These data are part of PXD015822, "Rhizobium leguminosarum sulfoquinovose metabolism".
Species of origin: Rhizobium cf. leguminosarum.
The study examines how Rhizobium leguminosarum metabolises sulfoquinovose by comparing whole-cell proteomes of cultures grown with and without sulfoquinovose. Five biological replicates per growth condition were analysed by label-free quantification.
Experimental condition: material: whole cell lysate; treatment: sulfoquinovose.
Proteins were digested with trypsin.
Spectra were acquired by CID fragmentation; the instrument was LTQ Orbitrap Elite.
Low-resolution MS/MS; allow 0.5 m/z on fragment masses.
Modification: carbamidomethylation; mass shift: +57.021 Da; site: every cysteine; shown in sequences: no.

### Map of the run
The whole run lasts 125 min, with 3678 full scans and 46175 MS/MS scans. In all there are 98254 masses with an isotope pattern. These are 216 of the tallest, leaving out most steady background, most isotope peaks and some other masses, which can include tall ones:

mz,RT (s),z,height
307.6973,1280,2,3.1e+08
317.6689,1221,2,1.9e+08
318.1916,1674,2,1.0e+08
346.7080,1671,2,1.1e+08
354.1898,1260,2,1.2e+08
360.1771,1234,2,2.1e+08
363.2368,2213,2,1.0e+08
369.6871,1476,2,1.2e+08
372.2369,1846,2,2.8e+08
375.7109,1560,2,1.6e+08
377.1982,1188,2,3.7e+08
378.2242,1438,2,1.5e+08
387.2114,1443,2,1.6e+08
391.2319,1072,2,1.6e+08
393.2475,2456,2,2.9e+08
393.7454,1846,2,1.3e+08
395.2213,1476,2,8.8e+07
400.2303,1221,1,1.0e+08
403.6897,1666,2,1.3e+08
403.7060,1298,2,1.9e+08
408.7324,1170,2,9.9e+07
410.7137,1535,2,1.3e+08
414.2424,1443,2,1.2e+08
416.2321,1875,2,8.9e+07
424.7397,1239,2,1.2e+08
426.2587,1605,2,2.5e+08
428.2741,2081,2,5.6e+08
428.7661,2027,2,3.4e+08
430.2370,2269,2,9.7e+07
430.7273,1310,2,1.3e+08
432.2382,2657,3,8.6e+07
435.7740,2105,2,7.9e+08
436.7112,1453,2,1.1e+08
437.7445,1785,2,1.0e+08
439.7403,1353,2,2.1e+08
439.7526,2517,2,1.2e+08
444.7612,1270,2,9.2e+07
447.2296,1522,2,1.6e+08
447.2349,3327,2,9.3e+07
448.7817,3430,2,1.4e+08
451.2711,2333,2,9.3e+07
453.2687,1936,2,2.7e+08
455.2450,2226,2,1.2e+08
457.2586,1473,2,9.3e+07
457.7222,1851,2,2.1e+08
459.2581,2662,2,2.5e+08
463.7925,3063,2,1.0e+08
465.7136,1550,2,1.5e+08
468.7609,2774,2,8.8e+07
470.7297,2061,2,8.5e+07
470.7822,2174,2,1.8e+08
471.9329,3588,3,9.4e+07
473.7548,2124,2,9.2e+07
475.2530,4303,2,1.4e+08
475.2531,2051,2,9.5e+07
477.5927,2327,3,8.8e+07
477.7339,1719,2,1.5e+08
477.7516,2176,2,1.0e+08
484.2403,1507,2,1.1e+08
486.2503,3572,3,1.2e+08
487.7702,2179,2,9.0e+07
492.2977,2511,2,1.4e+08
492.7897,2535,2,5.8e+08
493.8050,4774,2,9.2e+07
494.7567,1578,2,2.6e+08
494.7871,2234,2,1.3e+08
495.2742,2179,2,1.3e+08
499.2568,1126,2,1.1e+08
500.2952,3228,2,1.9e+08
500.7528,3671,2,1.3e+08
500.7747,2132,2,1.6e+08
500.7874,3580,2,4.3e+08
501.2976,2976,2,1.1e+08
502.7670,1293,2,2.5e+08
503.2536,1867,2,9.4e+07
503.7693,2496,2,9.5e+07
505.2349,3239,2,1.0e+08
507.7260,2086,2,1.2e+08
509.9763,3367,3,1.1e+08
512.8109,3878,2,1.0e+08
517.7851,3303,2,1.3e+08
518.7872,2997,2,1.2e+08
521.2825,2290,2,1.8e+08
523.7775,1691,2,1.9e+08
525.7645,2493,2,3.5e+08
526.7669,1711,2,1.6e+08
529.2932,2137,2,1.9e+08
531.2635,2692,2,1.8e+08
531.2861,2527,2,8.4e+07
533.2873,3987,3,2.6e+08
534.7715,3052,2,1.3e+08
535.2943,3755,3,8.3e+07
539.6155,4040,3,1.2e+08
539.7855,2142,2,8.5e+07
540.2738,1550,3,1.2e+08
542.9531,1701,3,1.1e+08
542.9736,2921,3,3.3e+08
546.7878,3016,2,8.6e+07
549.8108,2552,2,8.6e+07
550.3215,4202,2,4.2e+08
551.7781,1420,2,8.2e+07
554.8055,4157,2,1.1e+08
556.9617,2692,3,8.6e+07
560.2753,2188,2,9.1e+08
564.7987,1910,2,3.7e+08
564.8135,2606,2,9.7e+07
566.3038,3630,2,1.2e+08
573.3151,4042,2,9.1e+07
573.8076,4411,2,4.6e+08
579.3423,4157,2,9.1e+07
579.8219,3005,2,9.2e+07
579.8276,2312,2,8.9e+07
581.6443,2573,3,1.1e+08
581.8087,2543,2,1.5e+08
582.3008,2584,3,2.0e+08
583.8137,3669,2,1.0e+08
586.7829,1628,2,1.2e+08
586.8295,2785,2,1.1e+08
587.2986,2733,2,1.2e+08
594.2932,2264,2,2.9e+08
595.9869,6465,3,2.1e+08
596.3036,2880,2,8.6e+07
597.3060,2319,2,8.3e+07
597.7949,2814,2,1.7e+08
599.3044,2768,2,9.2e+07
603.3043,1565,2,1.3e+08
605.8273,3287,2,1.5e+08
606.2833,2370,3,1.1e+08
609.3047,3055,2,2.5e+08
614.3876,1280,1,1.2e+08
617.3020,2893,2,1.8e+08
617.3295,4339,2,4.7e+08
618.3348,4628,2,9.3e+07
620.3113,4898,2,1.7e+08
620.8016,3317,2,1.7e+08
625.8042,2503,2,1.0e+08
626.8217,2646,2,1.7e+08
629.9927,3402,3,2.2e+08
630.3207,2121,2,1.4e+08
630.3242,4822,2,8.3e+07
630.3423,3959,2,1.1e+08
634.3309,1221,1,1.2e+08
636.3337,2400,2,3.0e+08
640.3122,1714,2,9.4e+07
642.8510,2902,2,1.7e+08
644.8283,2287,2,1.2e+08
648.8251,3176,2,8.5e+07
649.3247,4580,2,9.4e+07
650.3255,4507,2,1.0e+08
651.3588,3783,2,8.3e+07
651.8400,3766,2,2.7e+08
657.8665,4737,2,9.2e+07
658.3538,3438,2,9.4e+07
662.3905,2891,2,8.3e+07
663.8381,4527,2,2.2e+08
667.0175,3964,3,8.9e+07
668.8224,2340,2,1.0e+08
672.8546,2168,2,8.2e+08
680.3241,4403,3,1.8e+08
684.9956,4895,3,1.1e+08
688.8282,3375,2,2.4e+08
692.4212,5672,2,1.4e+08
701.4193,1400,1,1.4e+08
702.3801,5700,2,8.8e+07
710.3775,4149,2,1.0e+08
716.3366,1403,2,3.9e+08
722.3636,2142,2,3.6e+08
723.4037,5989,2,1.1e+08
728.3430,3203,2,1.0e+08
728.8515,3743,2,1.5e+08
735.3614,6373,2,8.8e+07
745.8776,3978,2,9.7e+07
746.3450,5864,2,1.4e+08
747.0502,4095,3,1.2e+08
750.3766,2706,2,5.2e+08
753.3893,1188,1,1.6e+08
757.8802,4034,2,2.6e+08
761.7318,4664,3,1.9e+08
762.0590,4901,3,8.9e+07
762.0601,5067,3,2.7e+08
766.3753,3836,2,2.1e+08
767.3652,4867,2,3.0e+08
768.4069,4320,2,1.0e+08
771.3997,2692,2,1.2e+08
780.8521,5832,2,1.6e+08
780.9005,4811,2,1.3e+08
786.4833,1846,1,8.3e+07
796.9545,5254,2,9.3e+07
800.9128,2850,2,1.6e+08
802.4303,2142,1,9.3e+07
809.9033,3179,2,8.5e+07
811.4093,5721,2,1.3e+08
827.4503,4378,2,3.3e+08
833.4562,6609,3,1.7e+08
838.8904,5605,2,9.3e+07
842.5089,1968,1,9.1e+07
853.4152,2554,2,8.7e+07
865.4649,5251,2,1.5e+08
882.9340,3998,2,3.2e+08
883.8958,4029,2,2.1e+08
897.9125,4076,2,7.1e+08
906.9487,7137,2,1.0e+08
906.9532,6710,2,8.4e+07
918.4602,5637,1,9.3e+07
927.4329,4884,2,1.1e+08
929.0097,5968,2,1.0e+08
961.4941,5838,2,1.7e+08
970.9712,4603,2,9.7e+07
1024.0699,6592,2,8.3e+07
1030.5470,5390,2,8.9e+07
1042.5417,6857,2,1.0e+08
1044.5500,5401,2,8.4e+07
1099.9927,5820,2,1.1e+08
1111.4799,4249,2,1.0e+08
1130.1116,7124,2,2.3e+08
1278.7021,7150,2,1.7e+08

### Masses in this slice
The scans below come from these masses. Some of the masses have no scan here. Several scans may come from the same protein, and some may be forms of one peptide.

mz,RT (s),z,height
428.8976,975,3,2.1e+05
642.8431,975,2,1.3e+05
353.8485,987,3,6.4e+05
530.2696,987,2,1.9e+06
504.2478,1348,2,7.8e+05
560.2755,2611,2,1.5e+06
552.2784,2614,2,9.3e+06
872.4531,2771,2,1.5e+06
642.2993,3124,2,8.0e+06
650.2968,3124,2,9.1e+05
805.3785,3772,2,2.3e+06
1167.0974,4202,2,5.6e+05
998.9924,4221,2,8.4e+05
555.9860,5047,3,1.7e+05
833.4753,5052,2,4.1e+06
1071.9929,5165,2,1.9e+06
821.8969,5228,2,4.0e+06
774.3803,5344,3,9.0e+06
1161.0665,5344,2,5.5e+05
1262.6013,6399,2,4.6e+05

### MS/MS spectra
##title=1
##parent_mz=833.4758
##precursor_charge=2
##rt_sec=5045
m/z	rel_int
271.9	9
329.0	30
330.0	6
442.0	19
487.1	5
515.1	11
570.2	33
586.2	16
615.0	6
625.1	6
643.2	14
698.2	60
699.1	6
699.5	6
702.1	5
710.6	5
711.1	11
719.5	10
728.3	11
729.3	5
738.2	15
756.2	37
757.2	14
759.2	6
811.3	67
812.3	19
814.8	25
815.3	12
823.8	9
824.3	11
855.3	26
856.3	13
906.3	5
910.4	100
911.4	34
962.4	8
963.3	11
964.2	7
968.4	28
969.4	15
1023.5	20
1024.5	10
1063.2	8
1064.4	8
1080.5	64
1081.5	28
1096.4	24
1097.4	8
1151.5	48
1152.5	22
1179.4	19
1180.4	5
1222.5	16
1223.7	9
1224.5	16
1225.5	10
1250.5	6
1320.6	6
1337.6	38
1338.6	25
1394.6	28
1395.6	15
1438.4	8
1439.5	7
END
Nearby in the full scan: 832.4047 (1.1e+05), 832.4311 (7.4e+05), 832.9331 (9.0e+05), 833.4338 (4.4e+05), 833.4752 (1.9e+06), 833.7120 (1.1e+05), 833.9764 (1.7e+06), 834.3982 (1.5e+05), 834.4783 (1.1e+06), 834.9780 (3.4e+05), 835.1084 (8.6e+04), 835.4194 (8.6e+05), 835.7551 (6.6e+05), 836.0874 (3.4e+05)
Peak identities:
271.9,y2
329.0,y3
442.0,y4
487.1,a5
515.1,b5
570.2,y5
586.2,b6
615.0,a7
625.1,b7-H2O
643.2,b7
698.2,y6
699.1,y6 isotope
728.3,a8
738.2,b8-H2O
756.2,b8
757.2,b8 isotope
811.3,y7
812.3,y7 isotope
824.3,parent-H2O++
855.3,b9
856.3,b9 isotope
910.4,y8
911.4,y8 isotope
968.4,b10
969.4,b10 isotope
1023.5,y9
1024.5,y9 isotope
1080.5,y10
1081.5,y10 isotope
1096.4,b11
1097.4,b11 isotope
1151.5,y11
1152.5,y11 isotope
1222.5,y12
1223.7,y12 isotope
1224.5,b12
1225.5,b12 isotope
1320.6,b13-NH3
1337.6,b13
1338.6,b13 isotope
1394.6,b14
1395.6,b14 isotope
Putative peptide: LGCLAAGIVIQQIGPR, very strong
From: Carbohydrate kinase (A4U53_27370, A0A179BJX4, Rhizobium leguminosarum)

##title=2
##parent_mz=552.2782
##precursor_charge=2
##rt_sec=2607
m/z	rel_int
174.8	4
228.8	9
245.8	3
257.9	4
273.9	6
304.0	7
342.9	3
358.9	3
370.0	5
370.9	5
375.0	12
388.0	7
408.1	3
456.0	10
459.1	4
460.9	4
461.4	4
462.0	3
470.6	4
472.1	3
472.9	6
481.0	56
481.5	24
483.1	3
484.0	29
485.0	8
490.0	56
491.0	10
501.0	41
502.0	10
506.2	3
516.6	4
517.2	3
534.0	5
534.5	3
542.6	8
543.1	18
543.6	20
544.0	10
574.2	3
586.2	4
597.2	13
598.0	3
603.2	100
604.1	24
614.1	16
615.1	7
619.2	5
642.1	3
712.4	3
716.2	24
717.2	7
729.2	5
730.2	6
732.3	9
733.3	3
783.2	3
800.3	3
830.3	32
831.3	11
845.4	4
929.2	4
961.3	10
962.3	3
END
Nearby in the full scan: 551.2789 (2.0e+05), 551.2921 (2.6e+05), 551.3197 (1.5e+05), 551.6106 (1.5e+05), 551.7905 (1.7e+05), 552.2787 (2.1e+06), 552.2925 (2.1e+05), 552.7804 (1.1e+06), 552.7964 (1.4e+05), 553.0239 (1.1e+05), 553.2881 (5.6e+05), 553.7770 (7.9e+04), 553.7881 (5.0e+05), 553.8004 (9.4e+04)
Peak identities:
174.8,y1
273.9,b3
304.0,y2
370.0,b4-H2O
370.9,b4-NH3
375.0,y3
388.0,b4
481.0,y8++
483.1,b5-H2O
484.0,b5-NH3
485.0,b5-NH3 isotope
490.0,y4
491.0,y4 isotope
501.0,b5
502.0,b5 isotope
516.6,y9++
543.1,parent-H2O++
597.2,b6-NH3
598.0,b6-NH3 isotope
603.2,y5
604.1,y5 isotope
614.1,b6
615.1,b6 isotope
716.2,y6
717.2,y6 isotope
729.2,b7
783.2,b8-NH3
800.3,b8
830.3,y7
831.3,y7 isotope
929.2,b9
961.3,y8
962.3,y8 isotope
Putative peptide: AAMNLIDAER, very strong
From: Carbohydrate kinase (A4U53_27370, A0A179BJX4, Rhizobium leguminosarum)

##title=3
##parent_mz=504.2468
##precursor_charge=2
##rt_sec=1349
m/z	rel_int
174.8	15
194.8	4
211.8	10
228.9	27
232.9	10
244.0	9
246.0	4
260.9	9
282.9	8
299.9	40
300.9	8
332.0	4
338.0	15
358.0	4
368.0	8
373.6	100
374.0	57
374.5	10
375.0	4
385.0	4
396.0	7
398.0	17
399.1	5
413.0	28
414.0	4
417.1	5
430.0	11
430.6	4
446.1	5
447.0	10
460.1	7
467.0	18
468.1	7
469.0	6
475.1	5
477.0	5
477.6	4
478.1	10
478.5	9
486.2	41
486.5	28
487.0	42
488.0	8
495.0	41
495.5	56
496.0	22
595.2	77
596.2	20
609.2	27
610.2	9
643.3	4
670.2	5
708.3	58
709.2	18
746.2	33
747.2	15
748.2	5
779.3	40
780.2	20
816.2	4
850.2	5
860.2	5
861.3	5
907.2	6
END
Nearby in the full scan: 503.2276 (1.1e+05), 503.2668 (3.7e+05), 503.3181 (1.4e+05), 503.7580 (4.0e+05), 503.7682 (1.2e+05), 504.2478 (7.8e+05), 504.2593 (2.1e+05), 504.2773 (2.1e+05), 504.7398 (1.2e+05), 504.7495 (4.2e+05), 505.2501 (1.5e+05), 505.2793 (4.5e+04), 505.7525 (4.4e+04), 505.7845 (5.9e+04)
Peak identities:
174.8,y1
211.8,b2-NH3
228.9,b2
282.9,b3-NH3
299.9,b3
338.0,y2
385.0,a4
396.0,b4-NH3
413.0,b4
414.0,b4 isotope
447.0,y7++
467.0,y3
468.1,y3 isotope
495.5,parent-H2O++
595.2,y4
596.2,y4 isotope
670.2,b6
708.3,y5
709.2,y5 isotope
779.3,y6
780.2,y6 isotope
816.2,b7-NH3
Putative peptide: NNAIQEYR, very strong
From: Pilus assembly protein (A4U53_21030, A0A179BTY2, Rhizobium leguminosarum)

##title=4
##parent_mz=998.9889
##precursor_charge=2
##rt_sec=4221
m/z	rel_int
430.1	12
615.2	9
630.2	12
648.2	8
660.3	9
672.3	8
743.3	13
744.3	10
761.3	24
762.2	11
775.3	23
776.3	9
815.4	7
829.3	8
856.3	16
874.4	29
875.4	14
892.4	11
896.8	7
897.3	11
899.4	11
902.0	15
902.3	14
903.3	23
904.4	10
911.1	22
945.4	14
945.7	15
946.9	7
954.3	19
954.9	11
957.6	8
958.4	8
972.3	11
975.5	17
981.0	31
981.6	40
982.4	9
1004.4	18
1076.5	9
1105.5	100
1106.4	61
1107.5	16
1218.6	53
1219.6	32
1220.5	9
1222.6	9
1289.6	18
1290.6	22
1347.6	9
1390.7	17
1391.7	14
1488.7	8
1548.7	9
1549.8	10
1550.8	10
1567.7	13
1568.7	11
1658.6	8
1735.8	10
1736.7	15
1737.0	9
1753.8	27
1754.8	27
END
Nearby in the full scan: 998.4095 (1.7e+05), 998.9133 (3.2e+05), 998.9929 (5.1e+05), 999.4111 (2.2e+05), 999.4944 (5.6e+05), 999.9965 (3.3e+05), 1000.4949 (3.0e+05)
Peak identities:
430.1,y3
615.2,y5
761.3,b8-H2O
762.2,b8-H2O isotope
775.3,y6
776.3,y6 isotope
874.4,b9-H2O
875.4,b9-H2O isotope
892.4,b9
903.3,y7
904.4,y7 isotope
975.5,b10-H2O
1004.4,y8
1076.5,b11-H2O
1105.5,y9
1106.4,y9 isotope
1218.6,y10
1219.6,y10 isotope
1222.6,b12
1289.6,y11
1390.7,y12
1391.7,y12 isotope
1548.7,y14
1549.8,b15-H2O
1550.8,b15-H2O isotope
1567.7,b15
1568.7,b15 isotope
1735.8,b16-H2O
1736.7,b16-NH3
1753.8,b16
1754.8,b16 isotope
Putative peptide: LSFTGTTAITTQCGQWPK, very strong
From: Pilus assembly protein (A4U53_21030, A0A179BTY2, Rhizobium leguminosarum)

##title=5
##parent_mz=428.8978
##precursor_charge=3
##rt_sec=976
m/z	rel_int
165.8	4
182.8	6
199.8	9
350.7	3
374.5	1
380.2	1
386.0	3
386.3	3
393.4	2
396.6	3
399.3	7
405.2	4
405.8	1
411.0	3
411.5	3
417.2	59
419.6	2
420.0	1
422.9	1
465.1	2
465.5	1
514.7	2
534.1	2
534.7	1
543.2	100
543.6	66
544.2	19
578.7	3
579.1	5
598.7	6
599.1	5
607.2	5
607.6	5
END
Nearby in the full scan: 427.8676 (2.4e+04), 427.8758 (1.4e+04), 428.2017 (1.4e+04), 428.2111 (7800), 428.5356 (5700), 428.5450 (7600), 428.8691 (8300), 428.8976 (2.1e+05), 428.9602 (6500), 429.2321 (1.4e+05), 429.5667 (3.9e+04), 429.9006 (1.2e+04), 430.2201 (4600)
Peak identities:
199.8,b2
543.2,y9++
Putative peptide: AQGVHYQTRPK, very strong
From: Carbohydrate kinase (A4U53_27370, A0A179BJX4, Rhizobium leguminosarum)

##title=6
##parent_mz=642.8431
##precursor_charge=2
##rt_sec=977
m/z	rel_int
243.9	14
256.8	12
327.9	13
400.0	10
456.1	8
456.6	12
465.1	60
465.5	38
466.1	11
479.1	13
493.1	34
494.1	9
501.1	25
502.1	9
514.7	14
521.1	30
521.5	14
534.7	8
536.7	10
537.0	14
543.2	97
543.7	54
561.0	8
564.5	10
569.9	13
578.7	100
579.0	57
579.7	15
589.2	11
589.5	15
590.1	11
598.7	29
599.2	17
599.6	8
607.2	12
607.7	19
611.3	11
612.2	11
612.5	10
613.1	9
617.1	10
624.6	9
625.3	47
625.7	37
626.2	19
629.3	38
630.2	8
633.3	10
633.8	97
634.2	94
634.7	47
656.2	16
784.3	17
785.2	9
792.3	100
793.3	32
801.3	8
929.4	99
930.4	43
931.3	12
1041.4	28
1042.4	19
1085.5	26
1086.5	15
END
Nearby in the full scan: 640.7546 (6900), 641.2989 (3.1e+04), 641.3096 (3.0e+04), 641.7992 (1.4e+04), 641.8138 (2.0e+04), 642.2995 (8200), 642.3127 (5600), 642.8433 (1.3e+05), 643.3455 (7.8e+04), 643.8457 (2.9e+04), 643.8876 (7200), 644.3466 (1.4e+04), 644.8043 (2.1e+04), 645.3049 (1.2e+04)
Peak identities:
456.1,y7-H2O++
465.1,y7++
493.1,b5
494.1,b5 isotope
501.1,y4
502.1,y4 isotope
514.7,y8++
543.2,y9++
611.3,y5-H2O
629.3,y5
630.2,y5 isotope
633.8,parent-H2O++
656.2,b6
784.3,b7
785.2,b7 isotope
792.3,y6
793.3,y6 isotope
929.4,y7
930.4,y7 isotope
1041.4,b9
1042.4,b9 isotope
1085.5,y9
1086.5,y9 isotope
Putative peptide: AQGVHYQTRPK, very strong
From: Carbohydrate kinase (A4U53_27370, A0A179BJX4, Rhizobium leguminosarum)

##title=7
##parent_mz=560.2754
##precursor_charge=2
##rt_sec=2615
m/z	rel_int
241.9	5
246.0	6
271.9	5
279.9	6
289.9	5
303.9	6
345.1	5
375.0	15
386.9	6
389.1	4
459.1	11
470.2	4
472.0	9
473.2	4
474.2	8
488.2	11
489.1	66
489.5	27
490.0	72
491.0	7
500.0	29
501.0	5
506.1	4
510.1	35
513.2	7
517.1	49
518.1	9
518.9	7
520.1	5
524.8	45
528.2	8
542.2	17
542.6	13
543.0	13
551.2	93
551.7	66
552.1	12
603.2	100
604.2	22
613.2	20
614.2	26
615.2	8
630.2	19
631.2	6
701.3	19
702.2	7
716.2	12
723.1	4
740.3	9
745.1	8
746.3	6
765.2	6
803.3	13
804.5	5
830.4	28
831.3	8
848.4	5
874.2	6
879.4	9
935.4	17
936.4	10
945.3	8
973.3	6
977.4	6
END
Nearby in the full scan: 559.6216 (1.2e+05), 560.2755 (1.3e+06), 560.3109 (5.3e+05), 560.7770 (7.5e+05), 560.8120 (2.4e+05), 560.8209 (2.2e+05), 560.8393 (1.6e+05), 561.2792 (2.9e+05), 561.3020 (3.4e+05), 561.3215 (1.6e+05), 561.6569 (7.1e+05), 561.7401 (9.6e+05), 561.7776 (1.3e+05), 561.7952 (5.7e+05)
Relative to scan 2, this peptide measures about 15.99 Da heavier. Recurring here: that scan's y2, y3, y4, y5, y6 and y7. Shifted by that mass: that scan's b3 to 289.9, b5 to 517.1, b6 to 630.2, b7 to 745.1, b9 to 945.3.
Peak identities:
271.9,b3-H2O
289.9,b3
303.9,y2
375.0,y3
386.9,b4-NH3
472.0,y4-H2O
489.1,y8++
490.0,y4
491.0,y4 isotope
500.0,b5-NH3
501.0,b5-NH3 isotope
517.1,b5
518.1,b5 isotope
524.8,y9++
551.2,parent-H2O++
603.2,y5
604.2,y5 isotope
613.2,b6-NH3
630.2,b6
631.2,b6 isotope
716.2,y6
745.1,b7
830.4,y7
831.3,y7 isotope
945.3,b9
977.4,y8
Putative peptide: AAM(ox)NLIDAER, very strong
From: Carbohydrate kinase (A4U53_27370, A0A179BJX4, Rhizobium leguminosarum)

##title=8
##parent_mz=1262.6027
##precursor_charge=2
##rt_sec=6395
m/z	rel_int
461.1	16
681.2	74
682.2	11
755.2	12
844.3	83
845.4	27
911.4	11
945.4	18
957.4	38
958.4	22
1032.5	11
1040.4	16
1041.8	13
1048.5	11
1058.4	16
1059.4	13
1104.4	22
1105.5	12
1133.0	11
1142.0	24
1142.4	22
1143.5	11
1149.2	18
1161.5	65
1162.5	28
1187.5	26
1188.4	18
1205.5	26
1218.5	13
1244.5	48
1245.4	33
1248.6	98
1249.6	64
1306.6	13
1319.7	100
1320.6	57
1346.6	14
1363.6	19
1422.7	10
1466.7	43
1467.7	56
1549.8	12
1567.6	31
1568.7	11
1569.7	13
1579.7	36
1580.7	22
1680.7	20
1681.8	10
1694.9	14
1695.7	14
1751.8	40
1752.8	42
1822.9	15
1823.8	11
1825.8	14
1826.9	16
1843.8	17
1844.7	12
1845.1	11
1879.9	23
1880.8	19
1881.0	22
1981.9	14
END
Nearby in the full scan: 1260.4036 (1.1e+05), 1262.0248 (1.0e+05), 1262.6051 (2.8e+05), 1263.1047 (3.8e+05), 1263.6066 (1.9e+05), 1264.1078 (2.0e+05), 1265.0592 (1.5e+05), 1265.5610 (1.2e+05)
Peak identities:
461.1,y4
681.2,y6
682.2,y6 isotope
844.3,y7
845.4,y7 isotope
945.4,b10
957.4,y8
958.4,y8 isotope
1040.4,b11-H2O
1058.4,b11
1059.4,b11 isotope
1104.4,y9
1105.5,y9 isotope
1161.5,y10
1162.5,y10 isotope
1187.5,b12-H2O
1188.4,b12-H2O isotope
1205.5,b12
1248.6,y11
1249.6,y11 isotope
1319.7,y12
1320.6,y12 isotope
1363.6,b14
1466.7,y13
1549.8,b16-H2O
1567.6,b16
1568.7,b16 isotope
1579.7,y14
1580.7,y14 isotope
1680.7,b17
1681.8,b17 isotope
1694.9,y15
1751.8,y16
1752.8,y16 isotope
1822.9,y17
1823.8,y17 isotope
1825.8,b18-H2O
1826.9,b18-H2O isotope
1843.8,b18
1844.7,b18 isotope
1879.9,y18
1880.8,y18 isotope
Putative peptide: EVVDTTGAGDLFASGFLYGYTQGR, very strong
From: Carbohydrate kinase (A4U53_27370, A0A179BJX4, Rhizobium leguminosarum)

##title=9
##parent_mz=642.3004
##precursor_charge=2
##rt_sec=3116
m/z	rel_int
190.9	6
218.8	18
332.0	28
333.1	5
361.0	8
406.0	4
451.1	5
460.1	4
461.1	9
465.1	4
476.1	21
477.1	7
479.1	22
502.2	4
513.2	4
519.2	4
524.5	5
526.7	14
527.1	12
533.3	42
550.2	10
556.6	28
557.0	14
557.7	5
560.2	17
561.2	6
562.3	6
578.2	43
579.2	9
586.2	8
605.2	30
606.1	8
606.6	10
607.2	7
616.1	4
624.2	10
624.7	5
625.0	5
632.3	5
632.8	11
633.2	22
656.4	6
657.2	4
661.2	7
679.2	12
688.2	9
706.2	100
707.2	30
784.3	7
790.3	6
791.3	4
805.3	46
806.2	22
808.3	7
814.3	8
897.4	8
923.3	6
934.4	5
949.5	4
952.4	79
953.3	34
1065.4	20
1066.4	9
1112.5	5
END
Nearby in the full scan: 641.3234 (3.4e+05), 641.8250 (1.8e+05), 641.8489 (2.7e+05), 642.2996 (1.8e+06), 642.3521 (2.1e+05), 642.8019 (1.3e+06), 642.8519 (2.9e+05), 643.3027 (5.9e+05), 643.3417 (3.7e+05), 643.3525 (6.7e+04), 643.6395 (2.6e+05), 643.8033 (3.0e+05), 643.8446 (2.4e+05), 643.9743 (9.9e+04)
Peak identities:
190.9,a2
218.8,b2
332.0,b3
361.0,y3
451.1,a4
461.1,b4-H2O
476.1,y4
477.1,y4 isotope
479.1,b4
533.3,y9++
550.2,a5
560.2,b5-H2O
578.2,b5
579.2,b5 isotope
605.2,y5
606.1,y5 isotope
633.2,parent-H2O++
661.2,b6-H2O
679.2,b6
688.2,y6-H2O
706.2,y6
707.2,y6 isotope
790.3,b7-H2O
805.3,y7
806.2,y7 isotope
808.3,b7
923.3,b8
934.4,y8-H2O
952.4,y8
953.3,y8 isotope
1065.4,y9
1066.4,y9 isotope
Putative peptide: SMIFVTEDGER, very strong
From: Carbohydrate kinase (A4U53_27370, A0A179BJX4, Rhizobium leguminosarum)

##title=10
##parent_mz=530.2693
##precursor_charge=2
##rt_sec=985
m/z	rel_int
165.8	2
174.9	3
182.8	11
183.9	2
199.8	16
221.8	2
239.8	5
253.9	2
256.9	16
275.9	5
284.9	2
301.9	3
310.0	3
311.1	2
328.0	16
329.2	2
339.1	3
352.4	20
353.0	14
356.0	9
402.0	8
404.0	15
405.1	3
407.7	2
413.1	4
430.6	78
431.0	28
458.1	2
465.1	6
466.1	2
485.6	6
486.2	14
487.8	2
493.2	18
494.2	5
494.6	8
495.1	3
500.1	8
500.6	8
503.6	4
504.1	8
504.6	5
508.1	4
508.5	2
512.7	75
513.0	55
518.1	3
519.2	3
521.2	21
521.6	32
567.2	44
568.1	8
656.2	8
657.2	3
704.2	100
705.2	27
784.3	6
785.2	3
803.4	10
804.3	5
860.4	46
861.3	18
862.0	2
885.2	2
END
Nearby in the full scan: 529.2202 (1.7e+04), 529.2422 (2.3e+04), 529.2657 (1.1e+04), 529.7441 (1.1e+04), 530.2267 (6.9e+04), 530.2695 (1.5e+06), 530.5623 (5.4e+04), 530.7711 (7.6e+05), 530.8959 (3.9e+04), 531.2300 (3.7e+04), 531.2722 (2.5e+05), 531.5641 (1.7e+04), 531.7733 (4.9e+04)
Against scan 6, the neutral mass is about 225.15 Da lighter. Shared peaks include scan 6's b5, b6 and b7. Shifted by that mass, divided by the ion's charge: that scan's y5 to 404.0 (y3 here), y6 to 567.2 (y4 here), y7 to 704.2 (y5 here), y7++ to 352.4 (y5++ here), y9 to 860.4 (y7 here).
Peak identities:
174.9,y1
182.8,b2-NH3
199.8,b2
339.1,b4-NH3
352.4,y5++
356.0,b4
404.0,y3
405.1,y3 isotope
430.6,y7++
465.1,a5
493.2,b5
494.2,b5 isotope
494.6,y8++
521.6,parent-H2O++
567.2,y4
568.1,y4 isotope
656.2,b6
657.2,b6 isotope
704.2,y5
705.2,y5 isotope
784.3,b7
803.4,y6
804.3,y6 isotope
860.4,y7
861.3,y7 isotope
Putative peptide: AQGVHYQTR, very strong
From: Carbohydrate kinase (A4U53_27370, A0A179BJX4, Rhizobium leguminosarum)

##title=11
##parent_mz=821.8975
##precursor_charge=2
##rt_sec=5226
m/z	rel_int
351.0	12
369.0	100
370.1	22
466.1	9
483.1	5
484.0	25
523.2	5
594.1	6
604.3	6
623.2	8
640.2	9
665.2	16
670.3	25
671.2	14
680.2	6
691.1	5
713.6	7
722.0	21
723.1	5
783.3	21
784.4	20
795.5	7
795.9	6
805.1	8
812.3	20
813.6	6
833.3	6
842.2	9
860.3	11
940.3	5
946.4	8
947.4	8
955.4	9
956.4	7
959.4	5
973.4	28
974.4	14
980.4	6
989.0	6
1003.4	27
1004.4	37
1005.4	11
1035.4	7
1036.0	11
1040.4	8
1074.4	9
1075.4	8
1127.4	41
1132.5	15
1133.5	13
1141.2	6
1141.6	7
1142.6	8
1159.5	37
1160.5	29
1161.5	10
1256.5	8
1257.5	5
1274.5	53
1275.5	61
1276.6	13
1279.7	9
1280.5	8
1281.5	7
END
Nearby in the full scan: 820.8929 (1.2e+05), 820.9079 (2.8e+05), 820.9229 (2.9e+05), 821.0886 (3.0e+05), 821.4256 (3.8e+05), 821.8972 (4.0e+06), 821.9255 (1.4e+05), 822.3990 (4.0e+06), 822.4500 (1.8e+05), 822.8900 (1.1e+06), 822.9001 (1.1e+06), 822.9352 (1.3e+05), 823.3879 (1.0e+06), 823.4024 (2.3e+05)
Peak identities:
351.0,y3-H2O
369.0,y3
370.1,y3 isotope
466.1,y4-H2O
483.1,a4
484.0,y4
623.2,b5-NH3
640.2,b5
670.3,y5
671.2,y5 isotope
680.2,b6-NH3
722.0,y11++
783.3,y6
842.2,b7-H2O
860.3,b7
946.4,y7
955.4,b8-H2O
956.4,b8-H2O isotope
973.4,b8
974.4,b8 isotope
1003.4,y8
1132.5,y9
1133.5,y9 isotope
1141.6,b9-H2O
1159.5,b9
1160.5,b9 isotope
1256.5,b10-H2O
1274.5,b10
Putative peptide: VTYFEGYLWDPPR, very strong
From: Carbohydrate kinase (A4U53_27370, A0A179BJX4, Rhizobium leguminosarum)

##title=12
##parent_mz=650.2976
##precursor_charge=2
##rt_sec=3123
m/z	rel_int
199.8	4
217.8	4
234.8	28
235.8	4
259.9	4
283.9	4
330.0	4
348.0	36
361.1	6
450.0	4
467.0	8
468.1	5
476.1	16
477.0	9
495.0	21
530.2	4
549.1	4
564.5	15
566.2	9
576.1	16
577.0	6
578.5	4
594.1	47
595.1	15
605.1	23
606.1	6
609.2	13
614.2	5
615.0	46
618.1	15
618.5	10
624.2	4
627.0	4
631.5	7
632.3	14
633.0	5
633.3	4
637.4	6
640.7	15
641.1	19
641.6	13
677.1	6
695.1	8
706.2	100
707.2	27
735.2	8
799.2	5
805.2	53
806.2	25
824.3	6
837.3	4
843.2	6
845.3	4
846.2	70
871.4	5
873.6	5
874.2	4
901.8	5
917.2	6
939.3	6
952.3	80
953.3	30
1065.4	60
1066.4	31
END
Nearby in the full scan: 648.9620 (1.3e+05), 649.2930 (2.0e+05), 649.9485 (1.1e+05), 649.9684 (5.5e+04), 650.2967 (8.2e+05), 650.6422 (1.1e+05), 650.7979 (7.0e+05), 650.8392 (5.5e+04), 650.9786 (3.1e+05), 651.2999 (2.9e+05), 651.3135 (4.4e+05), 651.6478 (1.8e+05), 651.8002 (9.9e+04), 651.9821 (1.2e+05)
Against scan 9, the neutral mass is about 15.99 Da heavier. The peaks in common include that scan's y3, y4, y5, y6, y7, y8 and y9. Moved by the same mass: that scan's b2 to 234.8, b3 to 348.0, b4 to 495.0, b5 to 594.1, b6 to 695.1.
Peak identities:
234.8,b2
330.0,b3-H2O
348.0,b3
361.1,y3
467.0,a4
476.1,y4
495.0,b4
566.2,a5
576.1,b5-H2O
577.0,b5-H2O isotope
594.1,b5
595.1,b5 isotope
605.1,y5
606.1,y5 isotope
641.1,parent-H2O++
677.1,b6-H2O
695.1,b6
706.2,y6
707.2,y6 isotope
805.2,y7
824.3,b7
939.3,b8
952.3,y8
953.3,y8 isotope
1065.4,y9
1066.4,y9 isotope
Putative peptide: SM(ox)IFVTEDGER, very strong
From: Carbohydrate kinase (A4U53_27370, A0A179BJX4, Rhizobium leguminosarum)

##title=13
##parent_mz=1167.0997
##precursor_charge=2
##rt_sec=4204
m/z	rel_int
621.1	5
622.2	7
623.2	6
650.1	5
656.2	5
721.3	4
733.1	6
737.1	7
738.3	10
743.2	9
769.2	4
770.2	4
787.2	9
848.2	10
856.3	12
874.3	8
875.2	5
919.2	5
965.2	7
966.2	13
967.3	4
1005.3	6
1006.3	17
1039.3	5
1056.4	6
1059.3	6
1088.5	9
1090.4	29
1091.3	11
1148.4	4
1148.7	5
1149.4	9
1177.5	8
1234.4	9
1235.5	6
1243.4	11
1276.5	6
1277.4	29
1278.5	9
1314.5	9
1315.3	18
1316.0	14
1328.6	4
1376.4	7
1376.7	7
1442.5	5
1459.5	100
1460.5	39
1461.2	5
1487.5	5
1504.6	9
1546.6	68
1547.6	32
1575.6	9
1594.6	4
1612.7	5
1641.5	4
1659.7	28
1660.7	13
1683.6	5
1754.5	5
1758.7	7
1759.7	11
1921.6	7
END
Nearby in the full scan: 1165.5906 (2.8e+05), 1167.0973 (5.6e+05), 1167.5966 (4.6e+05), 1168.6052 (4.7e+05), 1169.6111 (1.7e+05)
Peak identities:
650.1,y5
656.2,b7-H2O
769.2,b8-H2O
787.2,b8
856.3,b9-H2O
874.3,b9
875.2,b9 isotope
1059.3,y20++
1090.4,y10
1091.3,y10 isotope
1177.5,y11
1234.4,y12
1235.5,y12 isotope
1243.4,b13
1442.5,y14-NH3
1459.5,y14
1460.5,y14 isotope
1546.6,y15
1547.6,y15 isotope
1594.6,b17-H2O
1612.7,b17
1659.7,y16
1660.7,y16 isotope
1683.6,b18
1758.7,y17
Putative peptide: ASGPVYVLSPQGSPNSAAAYQLR, very strong
From: Pilus assembly protein (A4U53_21030, A0A179BTY2, Rhizobium leguminosarum)

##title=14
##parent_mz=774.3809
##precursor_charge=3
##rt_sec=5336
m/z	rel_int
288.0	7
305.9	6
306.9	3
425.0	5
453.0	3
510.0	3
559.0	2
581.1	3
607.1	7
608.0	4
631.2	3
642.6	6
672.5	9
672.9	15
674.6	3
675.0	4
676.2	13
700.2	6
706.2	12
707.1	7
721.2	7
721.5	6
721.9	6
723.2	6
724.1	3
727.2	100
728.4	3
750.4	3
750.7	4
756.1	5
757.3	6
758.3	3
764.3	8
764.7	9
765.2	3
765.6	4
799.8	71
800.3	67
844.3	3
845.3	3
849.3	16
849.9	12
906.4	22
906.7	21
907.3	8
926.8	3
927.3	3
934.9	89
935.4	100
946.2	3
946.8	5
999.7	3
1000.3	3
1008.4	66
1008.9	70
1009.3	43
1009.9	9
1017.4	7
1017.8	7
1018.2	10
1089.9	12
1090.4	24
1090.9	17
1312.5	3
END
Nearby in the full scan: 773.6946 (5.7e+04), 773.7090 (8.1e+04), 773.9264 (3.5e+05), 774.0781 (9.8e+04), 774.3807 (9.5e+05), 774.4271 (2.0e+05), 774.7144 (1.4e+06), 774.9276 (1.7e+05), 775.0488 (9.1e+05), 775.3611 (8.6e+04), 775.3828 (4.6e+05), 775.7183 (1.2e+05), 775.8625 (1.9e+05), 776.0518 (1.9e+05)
Peak identities:
672.9,y18+++
706.2,b7-NH3
707.1,b7-NH3 isotope
723.2,b7
724.1,b7 isotope
727.2,y19+++
764.7,y13++
799.8,y14++
849.3,y15++
906.4,y16++
935.4,y17++
1008.9,y18++
1017.4,b19++
1090.4,y19++
Putative peptide: AAYFGNVAQDQLGDIFAHDIR, very strong
From: Carbohydrate kinase (A4U53_27370, A0A179BJX4, Rhizobium leguminosarum)

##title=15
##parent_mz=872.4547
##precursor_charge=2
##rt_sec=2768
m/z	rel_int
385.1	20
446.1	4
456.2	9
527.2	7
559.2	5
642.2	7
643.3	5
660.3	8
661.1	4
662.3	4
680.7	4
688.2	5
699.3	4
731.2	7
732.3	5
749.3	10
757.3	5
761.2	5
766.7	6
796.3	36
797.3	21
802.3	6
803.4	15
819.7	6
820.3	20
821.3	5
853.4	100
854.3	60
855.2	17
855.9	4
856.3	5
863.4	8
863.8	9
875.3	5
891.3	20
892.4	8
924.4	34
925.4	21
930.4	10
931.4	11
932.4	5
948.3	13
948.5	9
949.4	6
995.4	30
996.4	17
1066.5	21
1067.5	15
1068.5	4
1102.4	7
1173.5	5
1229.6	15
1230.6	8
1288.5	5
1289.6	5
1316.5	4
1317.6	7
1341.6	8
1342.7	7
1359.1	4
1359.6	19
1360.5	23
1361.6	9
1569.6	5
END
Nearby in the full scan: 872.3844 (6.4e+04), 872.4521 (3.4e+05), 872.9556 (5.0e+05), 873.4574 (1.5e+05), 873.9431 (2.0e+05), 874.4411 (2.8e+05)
Peak identities:
385.1,y3
456.2,y4
527.2,y5
642.2,y6
660.3,b6-H2O
699.3,y7
731.2,b7-H2O
749.3,b7
757.3,y16-H2O++
796.3,y8
797.3,y8 isotope
802.3,b8-H2O
803.4,b8-NH3
820.3,b8
821.3,b8 isotope
853.4,y9
854.3,y9 isotope
891.3,b9
892.4,b9 isotope
924.4,y10
925.4,y10 isotope
930.4,b10-H2O
931.4,b10-NH3
932.4,b10-NH3 isotope
948.3,b10
995.4,y11
996.4,y11 isotope
1066.5,y12
1067.5,y12 isotope
1102.4,b12
1229.6,y13
1230.6,y13 isotope
1288.5,b14
1289.6,b14 isotope
1316.5,y14
1341.6,b15-H2O
1342.7,b15-H2O isotope
1359.6,b15
1569.6,b17
Putative peptide: IVNTSYAAAGPGDAAPIR, very strong
From: Pilus assembly protein (A4U53_21030, A0A179BTY2, Rhizobium leguminosarum)

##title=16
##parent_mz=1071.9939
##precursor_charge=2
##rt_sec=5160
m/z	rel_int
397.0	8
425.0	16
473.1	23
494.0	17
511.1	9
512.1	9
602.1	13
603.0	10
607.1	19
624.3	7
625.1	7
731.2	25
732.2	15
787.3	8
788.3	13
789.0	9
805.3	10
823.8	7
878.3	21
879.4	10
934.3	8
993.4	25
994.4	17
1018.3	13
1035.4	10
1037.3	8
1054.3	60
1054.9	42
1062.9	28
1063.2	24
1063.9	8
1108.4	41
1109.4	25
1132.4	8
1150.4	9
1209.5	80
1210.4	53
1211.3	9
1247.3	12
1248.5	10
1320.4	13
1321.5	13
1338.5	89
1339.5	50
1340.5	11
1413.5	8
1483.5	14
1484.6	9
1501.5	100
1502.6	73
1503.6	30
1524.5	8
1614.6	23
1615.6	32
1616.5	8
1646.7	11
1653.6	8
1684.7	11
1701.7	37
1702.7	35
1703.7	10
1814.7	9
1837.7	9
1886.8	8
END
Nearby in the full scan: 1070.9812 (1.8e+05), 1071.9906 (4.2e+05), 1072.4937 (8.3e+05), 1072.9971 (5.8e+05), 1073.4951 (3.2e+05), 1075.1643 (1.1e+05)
Peak identities:
425.0,b4-NH3
473.1,y4
511.1,b5-H2O
602.1,y5
624.3,b6-H2O
731.2,y6
787.3,b7-H2O
788.3,b7-NH3
805.3,b7
878.3,y7
879.4,y7 isotope
934.3,b8
993.4,y8
994.4,y8 isotope
1035.4,b9
1062.9,parent-H2O++
1108.4,y9
1109.4,y9 isotope
1132.4,b10-H2O
1150.4,b10
1209.5,y10
1210.4,y10 isotope
1320.4,y11-H2O
1321.5,y11-NH3
1338.5,y11
1339.5,y11 isotope
1483.5,y12-H2O
1484.6,y12-H2O isotope
1501.5,y12
1502.6,y12 isotope
1524.5,b13-NH3
1614.6,y13
1653.6,b14-NH3
1684.7,y14-NH3
1701.7,y14
1702.7,y14 isotope
1814.7,y15
1837.7,b16-NH3
Putative peptide: QEALSLYETDDFEEALNR, very strong
From: Carbohydrate kinase (A4U53_27370, A0A179BJX4, Rhizobium leguminosarum)

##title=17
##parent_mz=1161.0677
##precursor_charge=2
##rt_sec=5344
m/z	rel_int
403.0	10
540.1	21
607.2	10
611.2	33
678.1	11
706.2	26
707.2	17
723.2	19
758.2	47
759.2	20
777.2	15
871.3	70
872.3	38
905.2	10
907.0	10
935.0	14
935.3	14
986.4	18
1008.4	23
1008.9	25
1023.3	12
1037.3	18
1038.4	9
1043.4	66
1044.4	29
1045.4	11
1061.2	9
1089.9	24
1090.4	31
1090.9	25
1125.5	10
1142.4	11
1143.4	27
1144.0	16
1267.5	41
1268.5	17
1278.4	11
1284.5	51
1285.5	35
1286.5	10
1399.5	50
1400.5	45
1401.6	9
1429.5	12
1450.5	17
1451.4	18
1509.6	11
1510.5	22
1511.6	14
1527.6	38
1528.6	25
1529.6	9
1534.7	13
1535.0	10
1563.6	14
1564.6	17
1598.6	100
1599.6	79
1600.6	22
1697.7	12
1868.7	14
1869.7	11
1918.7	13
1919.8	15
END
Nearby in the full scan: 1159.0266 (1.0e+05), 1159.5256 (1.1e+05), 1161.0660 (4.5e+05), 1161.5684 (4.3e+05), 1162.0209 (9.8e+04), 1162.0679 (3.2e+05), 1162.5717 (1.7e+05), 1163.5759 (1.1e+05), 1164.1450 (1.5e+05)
Same neutral mass as scan 14, at another charge and at about the same time. The peaks in common include that scan's b7, y17++ and y19++.
Peak identities:
403.0,y3
540.1,y4
607.2,b6-NH3
611.2,y5
706.2,b7-NH3
723.2,b7
758.2,y6
759.2,y6 isotope
777.2,b8-NH3
871.3,y7
872.3,y7 isotope
905.2,b9-NH3
935.0,y17++
986.4,y8
1008.4,y18++ or b19-H2O++
1037.3,b10
1038.4,b10 isotope
1043.4,y9
1044.4,y9 isotope
1090.4,y19++
1125.5,y20++
1267.5,y11-NH3
1268.5,y11-NH3 isotope
1278.4,b12
1284.5,y11
1285.5,y11 isotope
1399.5,y12
1400.5,y12 isotope
1450.5,b14
1451.4,b14 isotope
1509.6,y13-H2O
1527.6,y13
1528.6,y13 isotope
1563.6,b15
1564.6,b15 isotope
1598.6,y14
1599.6,y14 isotope
1697.7,y15
1868.7,y17
1869.7,y17 isotope
1918.7,b18
1919.8,b18 isotope
Putative peptide: AAYFGNVAQDQLGDIFAHDIR, very strong
From: Carbohydrate kinase (A4U53_27370, A0A179BJX4, Rhizobium leguminosarum)

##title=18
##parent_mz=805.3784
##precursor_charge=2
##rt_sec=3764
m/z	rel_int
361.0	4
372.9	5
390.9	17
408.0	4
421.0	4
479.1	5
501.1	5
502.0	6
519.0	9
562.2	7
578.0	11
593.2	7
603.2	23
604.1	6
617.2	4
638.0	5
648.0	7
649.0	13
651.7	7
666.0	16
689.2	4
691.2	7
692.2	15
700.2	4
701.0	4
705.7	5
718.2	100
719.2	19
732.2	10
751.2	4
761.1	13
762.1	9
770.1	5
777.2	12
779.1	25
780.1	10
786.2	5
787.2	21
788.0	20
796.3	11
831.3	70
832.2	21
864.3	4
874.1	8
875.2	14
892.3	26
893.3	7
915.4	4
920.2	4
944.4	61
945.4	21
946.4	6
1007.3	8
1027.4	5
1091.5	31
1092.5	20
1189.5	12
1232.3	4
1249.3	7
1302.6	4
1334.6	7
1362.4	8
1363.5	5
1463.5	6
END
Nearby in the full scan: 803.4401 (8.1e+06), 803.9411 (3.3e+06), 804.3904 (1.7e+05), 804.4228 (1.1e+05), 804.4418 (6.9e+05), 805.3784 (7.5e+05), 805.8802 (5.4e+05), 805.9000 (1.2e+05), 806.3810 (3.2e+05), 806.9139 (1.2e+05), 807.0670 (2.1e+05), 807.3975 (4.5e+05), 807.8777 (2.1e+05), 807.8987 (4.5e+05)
Peak identities:
361.0,y3
372.9,b3-H2O
390.9,b3
501.1,b4-H2O
502.0,b4-NH3
519.0,b4
603.2,y5
604.1,y5 isotope
638.0,a5
648.0,b5-H2O
649.0,b5-NH3
666.0,b5
700.2,y6-H2O
718.2,y6
719.2,y6 isotope
751.2,a6
761.1,b6-H2O
779.1,b6
780.1,b6 isotope
796.3,parent-H2O++
831.3,y7
832.2,y7 isotope
864.3,a7
874.1,b7-H2O
875.2,b7-NH3
892.3,b7
893.3,b7 isotope
944.4,y8
945.4,y8 isotope
1007.3,b8
1091.5,y9
1092.5,y9 isotope
1232.3,b10-NH3
1249.3,b10
1334.6,y11
1362.4,b11
1363.5,b11 isotope
1463.5,b12
Putative peptide: CDDQFLIDNQITK, very strong
From: Carbohydrate kinase (A4U53_27370, A0A179BJX4, Rhizobium leguminosarum)

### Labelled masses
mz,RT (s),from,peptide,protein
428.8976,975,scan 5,AQGVHYQTRPK,Carbohydrate kinase (A0A179BJX4)
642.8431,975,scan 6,AQGVHYQTRPK,Carbohydrate kinase (A0A179BJX4)
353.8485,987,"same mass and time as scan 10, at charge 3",AQGVHYQTR,Carbohydrate kinase (A0A179BJX4)
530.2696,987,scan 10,AQGVHYQTR,Carbohydrate kinase (A0A179BJX4)
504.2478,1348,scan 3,NNAIQEYR,Pilus assembly protein (A0A179BTY2)
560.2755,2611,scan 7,AAM(ox)NLIDAER,Carbohydrate kinase (A0A179BJX4)
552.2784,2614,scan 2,AAMNLIDAER,Carbohydrate kinase (A0A179BJX4)
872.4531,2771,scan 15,IVNTSYAAAGPGDAAPIR,Pilus assembly protein (A0A179BTY2)
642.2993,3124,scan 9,SMIFVTEDGER,Carbohydrate kinase (A0A179BJX4)
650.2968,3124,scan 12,SM(ox)IFVTEDGER,Carbohydrate kinase (A0A179BJX4)
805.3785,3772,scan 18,CDDQFLIDNQITK,Carbohydrate kinase (A0A179BJX4)
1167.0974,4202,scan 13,ASGPVYVLSPQGSPNSAAAYQLR,Pilus assembly protein (A0A179BTY2)
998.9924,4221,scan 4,LSFTGTTAITTQCGQWPK,Pilus assembly protein (A0A179BTY2)
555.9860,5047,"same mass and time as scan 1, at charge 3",LGCLAAGIVIQQIGPR,Carbohydrate kinase (A0A179BJX4)
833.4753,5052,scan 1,LGCLAAGIVIQQIGPR,Carbohydrate kinase (A0A179BJX4)
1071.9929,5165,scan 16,QEALSLYETDDFEEALNR,Carbohydrate kinase (A0A179BJX4)
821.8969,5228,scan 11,VTYFEGYLWDPPR,Carbohydrate kinase (A0A179BJX4)
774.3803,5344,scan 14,AAYFGNVAQDQLGDIFAHDIR,Carbohydrate kinase (A0A179BJX4)
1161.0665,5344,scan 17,AAYFGNVAQDQLGDIFAHDIR,Carbohydrate kinase (A0A179BJX4)
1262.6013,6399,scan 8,EVVDTTGAGDLFASGFLYGYTQGR,Carbohydrate kinase (A0A179BJX4)

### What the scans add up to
- Scans 1, 2, 5, 6, 7, 8, 9, 10, 11, 12, 14, 16, 17 and 18: 10 peptides of Carbohydrate kinase (A4U53_27370, A0A179BJX4, Rhizobium leguminosarum). These scans cover residues 20-42, 75-106, 115-125, 152-164, 217-234, 269-292 and 300-315 of its 330 residues.
- Scans 3, 4, 13 and 15: 4 peptides of Pilus assembly protein (A4U53_21030, A0A179BTY2, Rhizobium leguminosarum). These scans cover residues 105-127, 144-179 and 226-233 of its 249 residues.